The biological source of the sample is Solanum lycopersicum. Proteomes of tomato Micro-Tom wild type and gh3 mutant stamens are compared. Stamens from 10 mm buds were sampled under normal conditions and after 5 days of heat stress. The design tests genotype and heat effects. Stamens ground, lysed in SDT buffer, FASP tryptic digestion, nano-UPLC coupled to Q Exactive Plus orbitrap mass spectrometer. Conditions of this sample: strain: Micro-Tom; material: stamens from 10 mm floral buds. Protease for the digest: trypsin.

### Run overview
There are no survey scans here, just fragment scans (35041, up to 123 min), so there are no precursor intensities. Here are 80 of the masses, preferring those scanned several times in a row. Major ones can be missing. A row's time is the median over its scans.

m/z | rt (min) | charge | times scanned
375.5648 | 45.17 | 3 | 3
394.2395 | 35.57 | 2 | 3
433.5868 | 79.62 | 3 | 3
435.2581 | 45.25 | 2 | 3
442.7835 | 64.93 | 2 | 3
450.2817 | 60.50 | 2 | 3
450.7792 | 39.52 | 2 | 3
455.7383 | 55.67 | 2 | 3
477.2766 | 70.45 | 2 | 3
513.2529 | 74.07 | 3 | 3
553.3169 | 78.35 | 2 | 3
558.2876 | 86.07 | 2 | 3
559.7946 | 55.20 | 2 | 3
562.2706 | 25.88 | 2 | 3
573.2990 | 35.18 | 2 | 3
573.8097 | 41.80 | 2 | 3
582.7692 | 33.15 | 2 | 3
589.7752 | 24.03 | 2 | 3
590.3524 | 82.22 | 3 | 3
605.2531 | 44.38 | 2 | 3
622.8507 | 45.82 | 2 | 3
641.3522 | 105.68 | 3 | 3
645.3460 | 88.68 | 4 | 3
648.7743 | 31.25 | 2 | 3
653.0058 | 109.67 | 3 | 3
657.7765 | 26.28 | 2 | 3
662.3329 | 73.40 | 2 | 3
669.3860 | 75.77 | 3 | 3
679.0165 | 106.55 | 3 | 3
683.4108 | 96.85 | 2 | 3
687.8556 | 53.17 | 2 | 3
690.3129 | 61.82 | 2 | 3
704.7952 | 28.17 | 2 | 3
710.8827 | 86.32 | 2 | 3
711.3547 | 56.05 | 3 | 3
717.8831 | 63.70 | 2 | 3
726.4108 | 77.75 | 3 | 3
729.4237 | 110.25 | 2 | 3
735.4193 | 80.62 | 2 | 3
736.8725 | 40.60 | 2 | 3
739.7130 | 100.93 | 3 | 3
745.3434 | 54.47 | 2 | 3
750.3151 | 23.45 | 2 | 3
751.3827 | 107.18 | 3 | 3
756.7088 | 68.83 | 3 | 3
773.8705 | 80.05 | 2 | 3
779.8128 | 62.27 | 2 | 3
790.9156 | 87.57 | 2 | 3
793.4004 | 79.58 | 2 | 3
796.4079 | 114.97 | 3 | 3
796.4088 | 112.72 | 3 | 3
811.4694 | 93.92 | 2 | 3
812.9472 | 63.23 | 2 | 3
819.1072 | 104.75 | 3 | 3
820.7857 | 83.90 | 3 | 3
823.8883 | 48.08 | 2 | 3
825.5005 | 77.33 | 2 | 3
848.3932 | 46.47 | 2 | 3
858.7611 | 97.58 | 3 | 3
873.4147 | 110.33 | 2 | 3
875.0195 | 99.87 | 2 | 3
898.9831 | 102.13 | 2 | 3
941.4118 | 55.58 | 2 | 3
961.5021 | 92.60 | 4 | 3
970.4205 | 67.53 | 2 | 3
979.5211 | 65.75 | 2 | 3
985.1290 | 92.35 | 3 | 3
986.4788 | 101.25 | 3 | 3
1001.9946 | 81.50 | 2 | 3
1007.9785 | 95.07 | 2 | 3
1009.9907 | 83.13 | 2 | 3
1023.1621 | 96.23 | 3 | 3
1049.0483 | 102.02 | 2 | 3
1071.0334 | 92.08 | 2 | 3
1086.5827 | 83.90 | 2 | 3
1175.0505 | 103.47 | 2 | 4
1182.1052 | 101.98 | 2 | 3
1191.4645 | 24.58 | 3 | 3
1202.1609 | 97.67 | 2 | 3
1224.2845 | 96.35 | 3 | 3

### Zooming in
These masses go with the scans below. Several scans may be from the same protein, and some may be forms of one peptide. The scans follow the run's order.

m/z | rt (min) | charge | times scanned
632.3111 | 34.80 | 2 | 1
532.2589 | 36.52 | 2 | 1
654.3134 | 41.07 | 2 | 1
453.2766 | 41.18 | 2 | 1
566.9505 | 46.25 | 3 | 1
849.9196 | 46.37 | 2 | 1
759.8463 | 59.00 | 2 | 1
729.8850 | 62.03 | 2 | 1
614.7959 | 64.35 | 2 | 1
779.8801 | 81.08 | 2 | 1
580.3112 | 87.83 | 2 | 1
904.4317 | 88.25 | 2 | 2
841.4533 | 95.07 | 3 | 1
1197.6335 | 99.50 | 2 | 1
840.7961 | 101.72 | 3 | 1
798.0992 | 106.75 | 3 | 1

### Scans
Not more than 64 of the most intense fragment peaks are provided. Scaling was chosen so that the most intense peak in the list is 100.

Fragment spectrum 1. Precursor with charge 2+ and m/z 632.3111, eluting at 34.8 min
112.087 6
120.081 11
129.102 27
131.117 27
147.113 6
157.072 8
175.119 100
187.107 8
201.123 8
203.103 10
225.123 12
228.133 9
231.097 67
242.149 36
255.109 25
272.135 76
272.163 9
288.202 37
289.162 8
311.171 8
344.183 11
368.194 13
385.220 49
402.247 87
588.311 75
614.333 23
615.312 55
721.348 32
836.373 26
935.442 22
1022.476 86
Proposed peptide: LQSVDSGSSDLR
Est. probability: 0.99
Fragment assignments:
112.087 6 R-NH3 immonium
120.081 11 unassigned
129.102 27 unassigned
131.117 27 unassigned
147.113 6 unassigned
157.072 8 unassigned
175.119 100 y1+
187.107 8 SV internal
201.123 8 unassigned
203.103 10 unassigned
225.123 12 b2-NH3+
228.133 9 unassigned
231.097 67 unassigned
242.149 36 b2+
255.109 25 unassigned
272.135 76 unassigned
272.163 9 unassigned
288.202 37 y2+
289.162 8 unassigned
311.171 8 b3-H2O+
344.183 11 unassigned
368.194 13 unassigned
385.220 49 y3-H2O+
402.247 87 unassigned
588.311 75 unassigned
614.333 23 unassigned
615.312 55 unassigned
721.348 32 y7+
836.373 26 y8+
935.442 22 y9+
1022.476 86 y10+

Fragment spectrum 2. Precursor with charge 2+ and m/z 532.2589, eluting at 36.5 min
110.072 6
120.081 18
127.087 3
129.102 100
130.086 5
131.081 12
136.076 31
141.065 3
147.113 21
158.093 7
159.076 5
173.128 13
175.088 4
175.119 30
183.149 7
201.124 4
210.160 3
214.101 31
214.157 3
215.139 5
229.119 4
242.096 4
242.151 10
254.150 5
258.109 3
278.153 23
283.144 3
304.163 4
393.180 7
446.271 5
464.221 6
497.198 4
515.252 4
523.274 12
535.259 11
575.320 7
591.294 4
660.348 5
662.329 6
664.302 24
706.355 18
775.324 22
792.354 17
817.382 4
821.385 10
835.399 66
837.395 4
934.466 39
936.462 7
Proposed peptide: GTIQEAADMK
Est. probability: 0.99
Fragment assignments:
110.072 6 unassigned
120.081 18 unassigned
127.087 3 unassigned
129.102 100 y1-H2O+
130.086 5 y1-NH3+
131.081 12 a2+
136.076 31 unassigned
141.065 3 b2-H2O+
147.113 21 y1+
158.093 7 unassigned
159.076 5 b2+
173.128 13 unassigned
175.088 4 unassigned
175.119 30 unassigned
183.149 7 unassigned
201.124 4 unassigned
210.160 3 unassigned
214.101 31 unassigned
214.157 3 unassigned
215.139 5 unassigned
229.119 4 unassigned
242.096 4 unassigned
242.151 10 unassigned
254.150 5 b3-H2O+
258.109 3 AAD internal
278.153 23 y2+
283.144 3 unassigned
304.163 4 unassigned
393.180 7 y3+
446.271 5 unassigned
464.221 6 y4+
497.198 4 unassigned
515.252 4 unassigned
523.274 12 unassigned
535.259 11 y5+
575.320 7 unassigned
591.294 4 unassigned
660.348 5 unassigned
662.329 6 unassigned
664.302 24 y6+
706.355 18 unassigned
775.324 22 y7-NH3+
792.354 17 y7+
817.382 4 unassigned
821.385 10 unassigned
835.399 66 unassigned
837.395 4 unassigned
934.466 39 unassigned
936.462 7 unassigned
Likely co-fragmented peptide: KVEMELGTR (2+, m/z 531.78): 175.12 is y1+ | 446.27 is y4+ | 706.36 is y6+ | 835.40 is y7+ | 934.47 is y8+

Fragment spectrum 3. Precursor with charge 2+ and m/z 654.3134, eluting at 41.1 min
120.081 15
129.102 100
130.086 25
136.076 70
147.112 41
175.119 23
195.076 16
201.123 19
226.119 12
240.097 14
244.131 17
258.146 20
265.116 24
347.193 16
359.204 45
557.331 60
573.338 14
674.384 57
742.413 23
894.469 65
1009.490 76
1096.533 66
Proposed peptide: NPSDGYTTLPSR
Est. probability: 0.99
Fragment assignments:
120.081 15 unassigned
129.102 100 unassigned
130.086 25 unassigned
136.076 70 Y immonium
147.112 41 unassigned
175.119 23 y1+
195.076 16 b2-NH3+
201.123 19 unassigned
226.119 12 unassigned
240.097 14 unassigned
244.131 17 unassigned
258.146 20 unassigned
265.116 24 YT internal
347.193 16 unassigned
359.204 45 y3+
557.331 60 unassigned
573.338 14 y5+
674.384 57 y6+
742.413 23 unassigned
894.469 65 y8+
1009.490 76 y9+
1096.533 66 y10+

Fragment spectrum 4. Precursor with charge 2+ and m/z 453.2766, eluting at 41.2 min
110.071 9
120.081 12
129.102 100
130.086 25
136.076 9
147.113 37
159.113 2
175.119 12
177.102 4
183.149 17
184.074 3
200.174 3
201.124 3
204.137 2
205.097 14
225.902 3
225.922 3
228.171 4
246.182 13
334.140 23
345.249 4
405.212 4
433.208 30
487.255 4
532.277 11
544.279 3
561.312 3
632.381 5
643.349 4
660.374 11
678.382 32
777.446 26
Proposed peptide: KVGFEVVK
Est. probability: 0.99
Fragment assignments:
110.071 9 unassigned
120.081 12 F immonium
129.102 100 y1-H2O+
130.086 25 y1-NH3+
136.076 9 unassigned
147.113 37 y1+
159.113 2 unassigned
175.119 12 unassigned
177.102 4 GF-CO internal
183.149 17 unassigned
184.074 3 unassigned
200.174 3 a2+
201.124 3 unassigned
204.137 2 unassigned
205.097 14 GF internal
225.902 3 unassigned
225.922 3 unassigned
228.171 4 b2+
246.182 13 y2+
334.140 23 GFE internal
345.249 4 y3+
405.212 4 unassigned
433.208 30 VGFE internal
487.255 4 unassigned
532.277 11 unassigned
544.279 3 b5-NH3+
561.312 3 b5+
632.381 5 a6+
643.349 4 b6-NH3+
660.374 11 b6+
678.382 32 y6+
777.446 26 y7+

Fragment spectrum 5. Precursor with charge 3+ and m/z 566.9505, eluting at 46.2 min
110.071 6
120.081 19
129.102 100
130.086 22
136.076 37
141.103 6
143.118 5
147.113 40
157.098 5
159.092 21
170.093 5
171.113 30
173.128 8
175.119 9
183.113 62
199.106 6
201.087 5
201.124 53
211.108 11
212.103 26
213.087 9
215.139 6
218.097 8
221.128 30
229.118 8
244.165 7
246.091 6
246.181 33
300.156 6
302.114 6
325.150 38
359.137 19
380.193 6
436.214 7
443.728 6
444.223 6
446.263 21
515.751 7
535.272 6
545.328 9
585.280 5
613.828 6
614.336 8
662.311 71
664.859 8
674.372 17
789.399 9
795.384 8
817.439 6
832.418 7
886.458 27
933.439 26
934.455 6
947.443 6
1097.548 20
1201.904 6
Proposed peptide: EVNMKPNPDEVAEVK
Est. probability: 0.99
Fragment assignments:
110.071 6 unassigned
120.081 19 unassigned
129.102 100 y1-H2O+
130.086 22 y1-NH3+
136.076 37 unassigned
141.103 6 unassigned
143.118 5 unassigned
147.113 40 y1+
157.098 5 unassigned
159.092 21 unassigned
170.093 5 unassigned
171.113 30 unassigned
173.128 8 unassigned
175.119 9 unassigned
183.113 62 unassigned
199.106 6 unassigned
201.087 5 unassigned
201.124 53 a2+
211.108 11 b2-H2O+
212.103 26 unassigned
213.087 9 unassigned
215.139 6 unassigned
218.097 8 unassigned
221.128 30 unassigned
229.118 8 b2+
244.165 7 unassigned
246.091 6 unassigned
246.181 33 y2+
300.156 6 EVA internal
302.114 6 unassigned
325.150 38 b3-H2O+
359.137 19 unassigned
380.193 6 unassigned
436.214 7 unassigned
443.728 6 y8++
444.223 6 unassigned
446.263 21 y4+
515.751 7 unassigned
535.272 6 unassigned
545.328 9 y5+
585.280 5 unassigned
613.828 6 unassigned
614.336 8 unassigned
662.311 71 unassigned
664.859 8 unassigned
674.372 17 y6+
789.399 9 y7+
795.384 8 b7-H2O+
817.439 6 unassigned
832.418 7 unassigned
886.458 27 y8+
933.439 26 unassigned
934.455 6 unassigned
947.443 6 unassigned
1097.548 20 y10+
1201.904 6 unassigned

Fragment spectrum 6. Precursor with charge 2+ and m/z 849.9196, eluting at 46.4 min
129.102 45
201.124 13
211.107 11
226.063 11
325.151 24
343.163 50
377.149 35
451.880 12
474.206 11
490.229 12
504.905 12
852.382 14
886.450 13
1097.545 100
Proposed peptide: EVNMKPNPDEVAEVK
Est. probability: 0.90
Fragment assignments:
129.102 45 y1-H2O+
201.124 13 a2+
211.107 11 b2-H2O+
226.063 11 unassigned
325.151 24 b3-H2O+
343.163 50 b3+
377.149 35 unassigned
451.880 12 unassigned
474.206 11 b4+
490.229 12 unassigned
504.905 12 unassigned
852.382 14 unassigned
886.450 13 y8+
1097.545 100 y10+

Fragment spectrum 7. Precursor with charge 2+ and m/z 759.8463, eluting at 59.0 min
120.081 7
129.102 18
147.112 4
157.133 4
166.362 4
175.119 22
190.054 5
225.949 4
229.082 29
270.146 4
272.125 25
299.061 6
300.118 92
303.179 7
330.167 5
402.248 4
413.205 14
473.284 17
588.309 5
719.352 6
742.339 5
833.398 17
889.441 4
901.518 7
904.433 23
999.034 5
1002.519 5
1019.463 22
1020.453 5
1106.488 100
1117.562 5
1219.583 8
Proposed peptide: (ac)-ADAISDANMDAVQR
Est. probability: 0.99
Fragment assignments:
120.081 7 unassigned
129.102 18 unassigned
147.112 4 unassigned
157.133 4 unassigned
166.362 4 unassigned
175.119 22 y1+
190.054 5 unassigned
225.949 4 unassigned
229.082 29 b2+
270.146 4 unassigned
272.125 25 a3+
299.061 6 unassigned
300.118 92 b3+
303.179 7 y2+
330.167 5 unassigned
402.248 4 y3+
413.205 14 b4+
473.284 17 y4+
588.309 5 y5+
719.352 6 y6+
742.339 5 unassigned
833.398 17 y7+
889.441 4 unassigned
901.518 7 unassigned
904.433 23 y8+
999.034 5 unassigned
1002.519 5 unassigned
1019.463 22 y9+
1020.453 5 unassigned
1106.488 100 y10+
1117.562 5 unassigned
1219.583 8 y11+

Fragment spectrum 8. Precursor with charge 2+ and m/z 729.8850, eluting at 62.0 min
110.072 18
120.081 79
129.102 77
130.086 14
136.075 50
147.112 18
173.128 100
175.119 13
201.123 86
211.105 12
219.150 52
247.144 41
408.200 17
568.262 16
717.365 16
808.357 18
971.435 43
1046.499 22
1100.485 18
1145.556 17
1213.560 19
Proposed peptide: TVIVSNQPYFYK
Est. probability: 0.90
Fragment assignments:
110.072 18 unassigned
120.081 79 F immonium
129.102 77 y1-H2O+
130.086 14 y1-NH3+
136.075 50 Y immonium
147.112 18 y1+
173.128 100 a2+
175.119 13 unassigned
201.123 86 b2+
211.105 12 unassigned
219.150 52 unassigned
247.144 41 unassigned
408.200 17 unassigned
568.262 16 unassigned
717.365 16 y5+
808.357 18 unassigned
971.435 43 unassigned
1046.499 22 y8+
1100.485 18 unassigned
1145.556 17 y9+
1213.560 19 unassigned

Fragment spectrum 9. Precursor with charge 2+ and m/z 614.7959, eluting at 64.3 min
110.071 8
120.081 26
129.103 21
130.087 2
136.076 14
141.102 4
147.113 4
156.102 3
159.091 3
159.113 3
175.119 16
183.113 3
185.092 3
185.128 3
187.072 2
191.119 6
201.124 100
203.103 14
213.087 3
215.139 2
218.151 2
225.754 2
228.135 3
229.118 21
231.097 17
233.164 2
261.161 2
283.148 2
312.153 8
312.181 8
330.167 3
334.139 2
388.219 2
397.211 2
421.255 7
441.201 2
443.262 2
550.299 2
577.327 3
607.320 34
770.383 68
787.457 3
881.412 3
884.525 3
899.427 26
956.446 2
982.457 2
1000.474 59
Proposed peptide: DITEYGEFVR
Est. probability: 0.99
Fragment assignments:
110.071 8 unassigned
120.081 26 F immonium
129.103 21 unassigned
130.087 2 unassigned
136.076 14 Y immonium
141.102 4 unassigned
147.113 4 unassigned
156.102 3 unassigned
159.091 3 unassigned
159.113 3 unassigned
175.119 16 y1+
183.113 3 unassigned
185.092 3 unassigned
185.128 3 unassigned
187.072 2 GE internal
191.119 6 unassigned
201.124 100 a2+
203.103 14 TE-CO internal
213.087 3 TE-H2O internal
215.139 2 IT internal
218.151 2 unassigned
225.754 2 unassigned
228.135 3 unassigned
229.118 21 b2+
231.097 17 TE internal
233.164 2 unassigned
261.161 2 unassigned
283.148 2 unassigned
312.153 8 b3-H2O+
312.181 8 unassigned
330.167 3 b3+
334.139 2 GEF internal
388.219 2 unassigned
397.211 2 unassigned
421.255 7 y3+
441.201 2 b4-H2O+
443.262 2 unassigned
550.299 2 y4+
577.327 3 unassigned
607.320 34 y5+
770.383 68 y6+
787.457 3 unassigned
881.412 3 y7-H2O+
884.525 3 unassigned
899.427 26 y7+
956.446 2 unassigned
982.457 2 y8-H2O+
1000.474 59 y8+

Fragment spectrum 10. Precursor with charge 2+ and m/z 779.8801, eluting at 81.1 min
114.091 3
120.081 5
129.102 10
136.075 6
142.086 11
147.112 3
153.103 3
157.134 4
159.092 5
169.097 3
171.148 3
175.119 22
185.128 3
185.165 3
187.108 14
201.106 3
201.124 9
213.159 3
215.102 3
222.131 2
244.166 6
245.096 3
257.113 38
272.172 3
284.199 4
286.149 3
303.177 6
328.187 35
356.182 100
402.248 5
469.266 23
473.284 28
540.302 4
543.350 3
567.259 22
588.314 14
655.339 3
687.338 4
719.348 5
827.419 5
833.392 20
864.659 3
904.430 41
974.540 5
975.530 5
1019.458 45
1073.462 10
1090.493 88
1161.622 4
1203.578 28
Proposed peptide: (ac)-VDVIADANMDAVQR
Est. probability: 0.99
Fragment assignments:
114.091 3 a1+
120.081 5 unassigned
129.102 10 unassigned
136.075 6 unassigned
142.086 11 b1+
147.112 3 unassigned
153.103 3 unassigned
157.134 4 IA-CO internal
159.092 5 unassigned
169.097 3 unassigned
171.148 3 unassigned
175.119 22 y1+
185.128 3 IA internal
185.165 3 VI-CO internal
187.108 14 DV-CO internal
201.106 3 unassigned
201.124 9 unassigned
213.159 3 VI internal
215.102 3 DV internal
222.131 2 unassigned
244.166 6 unassigned
245.096 3 unassigned
257.113 38 b2+
272.172 3 unassigned
284.199 4 VIA internal
286.149 3 y2-NH3+
303.177 6 y2+
328.187 35 a3+
356.182 100 b3+
402.248 5 y3+
469.266 23 b4+
473.284 28 y4+
540.302 4 b5+
543.350 3 unassigned
567.259 22 unassigned
588.314 14 y5+
655.339 3 unassigned
687.338 4 unassigned
719.348 5 y6+
827.419 5 unassigned
833.392 20 y7+
864.659 3 unassigned
904.430 41 y8+
974.540 5 unassigned
975.530 5 unassigned
1019.458 45 y9+
1073.462 10 y10-NH3+
1090.493 88 y10+
1161.622 4 unassigned
1203.578 28 y11+

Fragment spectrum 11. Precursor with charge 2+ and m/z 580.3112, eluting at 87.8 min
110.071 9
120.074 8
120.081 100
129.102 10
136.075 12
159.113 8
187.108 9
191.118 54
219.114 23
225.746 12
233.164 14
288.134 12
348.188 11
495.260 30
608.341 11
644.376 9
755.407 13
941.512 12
Proposed peptide: AFSVFLFNSK
Est. probability: 0.65
Competing matches: AFSVFIFNSK, probability 0.35
I/L variants: identical fragment masses.
Fragment assignments, assuming the first:
110.071 9 unassigned
120.074 8 unassigned
120.081 100 F immonium
129.102 10 y1-H2O+
136.075 12 unassigned
159.113 8 SV-CO internal
187.108 9 SV internal
191.118 54 a2+
219.114 23 b2+
225.746 12 unassigned
233.164 14 unassigned
288.134 12 b3-H2O+
348.188 11 y3+
495.260 30 y4+
608.341 11 y5+
644.376 9 unassigned
755.407 13 y6+
941.512 12 y8+

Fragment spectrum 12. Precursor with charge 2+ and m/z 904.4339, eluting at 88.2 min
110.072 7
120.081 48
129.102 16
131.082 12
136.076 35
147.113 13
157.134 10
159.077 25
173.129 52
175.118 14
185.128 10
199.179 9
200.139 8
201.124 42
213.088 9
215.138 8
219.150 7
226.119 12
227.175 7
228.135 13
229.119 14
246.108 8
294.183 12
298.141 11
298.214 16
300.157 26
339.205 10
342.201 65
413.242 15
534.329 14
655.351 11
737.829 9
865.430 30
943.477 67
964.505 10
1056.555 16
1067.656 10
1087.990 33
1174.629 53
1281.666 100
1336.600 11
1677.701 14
Proposed peptide: SASADSDPLVLDIDDFK
Est. probability: 0.90
Fragment assignments:
110.072 7 unassigned
120.081 48 F immonium
129.102 16 y1-H2O+
131.082 12 a2+
136.076 35 unassigned
147.113 13 y1+
157.134 10 unassigned
159.077 25 b2+
173.129 52 unassigned
175.118 14 unassigned
185.128 10 unassigned
199.179 9 unassigned
200.139 8 unassigned
201.124 42 unassigned
213.088 9 unassigned
215.138 8 unassigned
219.150 7 unassigned
226.119 12 unassigned
227.175 7 unassigned
228.135 13 unassigned
229.119 14 unassigned
246.108 8 b3+
294.183 12 y2+
298.141 11 unassigned
298.214 16 unassigned
300.157 26 unassigned
339.205 10 unassigned
342.201 65 LDI internal
413.242 15 unassigned
534.329 14 unassigned
655.351 11 unassigned
737.829 9 unassigned
865.430 30 y7+
943.477 67 unassigned
964.505 10 y8+
1056.555 16 unassigned
1067.656 10 unassigned
1087.990 33 unassigned
1174.629 53 y10+
1281.666 100 unassigned
1336.600 11 unassigned
1677.701 14 unassigned

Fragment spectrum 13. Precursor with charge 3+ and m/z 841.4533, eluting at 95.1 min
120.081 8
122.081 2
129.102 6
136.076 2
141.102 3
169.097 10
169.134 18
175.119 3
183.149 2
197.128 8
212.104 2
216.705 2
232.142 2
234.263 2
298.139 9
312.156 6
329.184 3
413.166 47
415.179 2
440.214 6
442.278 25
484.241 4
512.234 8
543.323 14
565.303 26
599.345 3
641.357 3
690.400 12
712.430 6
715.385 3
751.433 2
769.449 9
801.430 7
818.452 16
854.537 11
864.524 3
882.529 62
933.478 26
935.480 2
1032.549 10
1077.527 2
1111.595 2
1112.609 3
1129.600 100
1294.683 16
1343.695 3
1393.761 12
Proposed peptide: KLLDELGIPAEDVPVDQFTPLGR
Est. probability: 0.99
Fragment assignments:
120.081 8 F immonium
122.081 2 unassigned
129.102 6 unassigned
136.076 2 unassigned
141.102 3 PA-CO internal
169.097 10 PA internal
169.134 18 b3-H2O++
175.119 3 y1+
183.149 2 unassigned
197.128 8 VP internal
212.104 2 unassigned
216.705 2 unassigned
232.142 2 y2+
234.263 2 unassigned
298.139 9 PAE internal
312.156 6 DVP internal
329.184 3 unassigned
413.166 47 PAED internal
415.179 2 DELG internal
440.214 6 PVDQ internal
442.278 25 y4+
484.241 4 unassigned
512.234 8 PAEDV internal
543.323 14 y5+
565.303 26 y10++
599.345 3 b5+
641.357 3 unassigned
690.400 12 y6+
712.430 6 b6+
715.385 3 unassigned
751.433 2 b7-H2O+
769.449 9 b7+
801.430 7 y7-NH3+
818.452 16 y7+
854.537 11 a8+
864.524 3 b8-H2O+
882.529 62 b8+
933.478 26 y8+
935.480 2 unassigned
1032.549 10 y9+
1077.527 2 unassigned
1111.595 2 y10-H2O+
1112.609 3 unassigned
1129.600 100 y10+
1294.683 16 b12+
1343.695 3 y12+
1393.761 12 b13+

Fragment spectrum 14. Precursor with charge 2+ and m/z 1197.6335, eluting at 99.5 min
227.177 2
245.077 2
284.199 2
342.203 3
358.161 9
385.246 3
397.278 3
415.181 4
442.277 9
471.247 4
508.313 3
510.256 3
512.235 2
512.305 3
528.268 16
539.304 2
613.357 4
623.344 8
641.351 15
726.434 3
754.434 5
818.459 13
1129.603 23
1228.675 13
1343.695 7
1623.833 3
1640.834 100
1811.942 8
Relative to scan 13, the neutral mass is about 128.09 Da lighter. The peaks in common include scan 13's y4+, y7+, y10+ and y12+. Moved by the same mass: that scan's b5+ to 471.25 (b4+ here), b7+ to 641.35 (b6+ here), b8+ to 754.43 (b7+ here).
Proposed peptide: LLDELGIPAEDVPVDQFTPLGR
Est. probability: 0.85
Fragment assignments:
227.177 2 b2+
245.077 2 DE internal
284.199 2 LGI internal
342.203 3 b3+
358.161 9 LDE internal
385.246 3 unassigned
397.278 3 unassigned
415.181 4 DELG internal
442.277 9 y4+
471.247 4 b4+
508.313 3 unassigned
510.256 3 unassigned
512.235 2 PAEDV internal
512.305 3 unassigned
528.268 16 unassigned
539.304 2 unassigned
613.357 4 a6+
623.344 8 b6-H2O+
641.351 15 b6+
726.434 3 unassigned
754.434 5 b7+
818.459 13 y7+
1129.603 23 y10+
1228.675 13 y11+
1343.695 7 y12+
1623.833 3 unassigned
1640.834 100 y15+
1811.942 8 unassigned

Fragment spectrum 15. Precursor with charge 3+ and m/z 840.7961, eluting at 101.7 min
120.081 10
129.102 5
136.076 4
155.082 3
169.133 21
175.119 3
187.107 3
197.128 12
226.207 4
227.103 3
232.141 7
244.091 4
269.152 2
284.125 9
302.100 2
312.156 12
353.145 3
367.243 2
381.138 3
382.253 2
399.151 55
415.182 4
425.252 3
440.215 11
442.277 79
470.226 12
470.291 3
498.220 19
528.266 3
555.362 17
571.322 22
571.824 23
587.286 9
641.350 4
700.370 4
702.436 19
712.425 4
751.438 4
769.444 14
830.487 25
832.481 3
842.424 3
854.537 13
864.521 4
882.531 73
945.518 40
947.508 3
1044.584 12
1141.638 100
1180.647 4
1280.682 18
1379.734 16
Proposed peptide: KLLDELGIPGEDVPVDQFIPLGR
Est. probability: 0.99
Fragment assignments:
120.081 10 F immonium
129.102 5 unassigned
136.076 4 unassigned
155.082 3 PG internal
169.133 21 b3-H2O++
175.119 3 y1+
187.107 3 unassigned
197.128 12 VP internal
226.207 4 unassigned
227.103 3 unassigned
232.141 7 y2+
244.091 4 DQ internal
269.152 2 unassigned
284.125 9 PGE internal
302.100 2 GED internal
312.156 12 DVP internal
353.145 3 unassigned
367.243 2 unassigned
381.138 3 unassigned
382.253 2 unassigned
399.151 55 PGED internal
415.182 4 DELG internal
425.252 3 y4-NH3+
440.215 11 PVDQ internal
442.277 79 y4+
470.226 12 unassigned
470.291 3 unassigned
498.220 19 PGEDV internal
528.266 3 unassigned
555.362 17 y5+
571.322 22 y10++
571.824 23 y10++ M+1
587.286 9 PVDQF internal
641.350 4 unassigned
700.370 4 PVDQFI internal
702.436 19 y6+
712.425 4 b6+
751.438 4 b7-H2O+
769.444 14 b7+
830.487 25 y7+
832.481 3 unassigned
842.424 3 unassigned
854.537 13 a8+
864.521 4 b8-H2O+
882.531 73 b8+
945.518 40 y8+
947.508 3 unassigned
1044.584 12 y9+
1141.638 100 y10+
1180.647 4 unassigned
1280.682 18 b12+
1379.734 16 b13+

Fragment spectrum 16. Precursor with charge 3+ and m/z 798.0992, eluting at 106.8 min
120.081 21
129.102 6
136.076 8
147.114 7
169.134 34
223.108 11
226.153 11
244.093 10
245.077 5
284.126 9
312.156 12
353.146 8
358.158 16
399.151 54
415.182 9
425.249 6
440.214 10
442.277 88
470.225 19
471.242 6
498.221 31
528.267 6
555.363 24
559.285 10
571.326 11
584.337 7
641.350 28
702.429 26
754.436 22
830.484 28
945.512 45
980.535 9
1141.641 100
Compared with scan 15, this peptide measures about 128.09 Da lighter. Recurring here: scan 15's y4+, y5+, y6+, y7+, y8+, y10+ and y10++. Moved by the same mass: scan 15's b6+ to 584.34 (b5+ here), b7+ to 641.35 (b6+ here), b8+ to 754.44 (b7+ here).
Proposed peptide: LLDELGIPGEDVPVDQFIPLGR
Est. probability: 0.90
Fragment assignments:
120.081 21 F immonium
129.102 6 unassigned
136.076 8 unassigned
147.114 7 unassigned
169.134 34 unassigned
223.108 11 unassigned
226.153 11 unassigned
244.093 10 DQ internal
245.077 5 DE internal
284.126 9 PGE internal
312.156 12 DVP internal
353.146 8 unassigned
358.158 16 LDE internal
399.151 54 PGED internal
415.182 9 DELG internal
425.249 6 y4-NH3+
440.214 10 PVDQ internal
442.277 88 y4+
470.225 19 unassigned
471.242 6 b4+
498.221 31 PGEDV internal
528.267 6 unassigned
555.363 24 y5+
559.285 10 unassigned
571.326 11 y10++
584.337 7 b5+
641.350 28 b6+
702.429 26 y6+
754.436 22 b7+
830.484 28 y7+
945.512 45 y8+
980.535 9 unassigned
1141.641 100 y10+

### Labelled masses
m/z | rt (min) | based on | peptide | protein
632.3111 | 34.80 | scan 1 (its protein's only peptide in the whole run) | LQSVDSGSSDLR | rRNA biogenesis protein RRP5 (A0A3Q7G6Z4) (rests on one peptide)
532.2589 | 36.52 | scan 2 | GTIQEAADMK | IPI
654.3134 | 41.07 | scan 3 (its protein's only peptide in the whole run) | NPSDGYTTLPSR | non-specific serine/threonine protein kinase (A0A3Q7I6I9) (rests on one peptide)
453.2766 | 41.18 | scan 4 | KVGFEVVK | Methyltransferase (A0A3Q7FF28)
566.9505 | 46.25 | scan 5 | EVNMKPNPDEVAEVK | a variant or close relative of IPI
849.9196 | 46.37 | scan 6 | EVNMKPNPDEVAEVK | a variant or close relative of IPI
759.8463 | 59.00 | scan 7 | (ac)-ADAISDANMDAVQR | a variant or close relative of IPI
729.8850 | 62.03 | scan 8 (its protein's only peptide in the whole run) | TVIVSNQPYFYK | Cytidyltransferase-like domain-containing protein (A0A3Q7GD83) (rests on one peptide)
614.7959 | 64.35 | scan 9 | DITEYGEFVR | Exocyst complex component Sec10 (A0A3Q7FM17)
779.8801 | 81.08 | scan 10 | (ac)-VDVIADANMDAVQR | IPI
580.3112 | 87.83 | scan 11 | AFSVFLFNSK (I or L uncertain) | IPI
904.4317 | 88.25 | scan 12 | SASADSDPLVLDIDDFK | Exocyst complex component Sec10 (A0A3Q7FM17)
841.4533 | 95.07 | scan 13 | KLLDELGIPAEDVPVDQFTPLGR | IPI
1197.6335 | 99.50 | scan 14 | LLDELGIPAEDVPVDQFTPLGR | IPI
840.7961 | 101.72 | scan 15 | KLLDELGIPGEDVPVDQFIPLGR | a variant or close relative of IPI
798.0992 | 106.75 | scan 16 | LLDELGIPGEDVPVDQFIPLGR | a variant or close relative of IPI

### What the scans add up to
- Scans 2, 5, 6, 7, 10, 11, 13, 14, 15 and 16: 9 peptides of isopentenyl-diphosphate Delta-isomerase (IPI, A9LRT7) or of its close relatives.
- Scans 9 and 12: 2 peptides of Exocyst complex component Sec10 (LOC101251163, A0A3Q7FM17). These scans cover residues 16-32 and 759-768 of its 837 residues.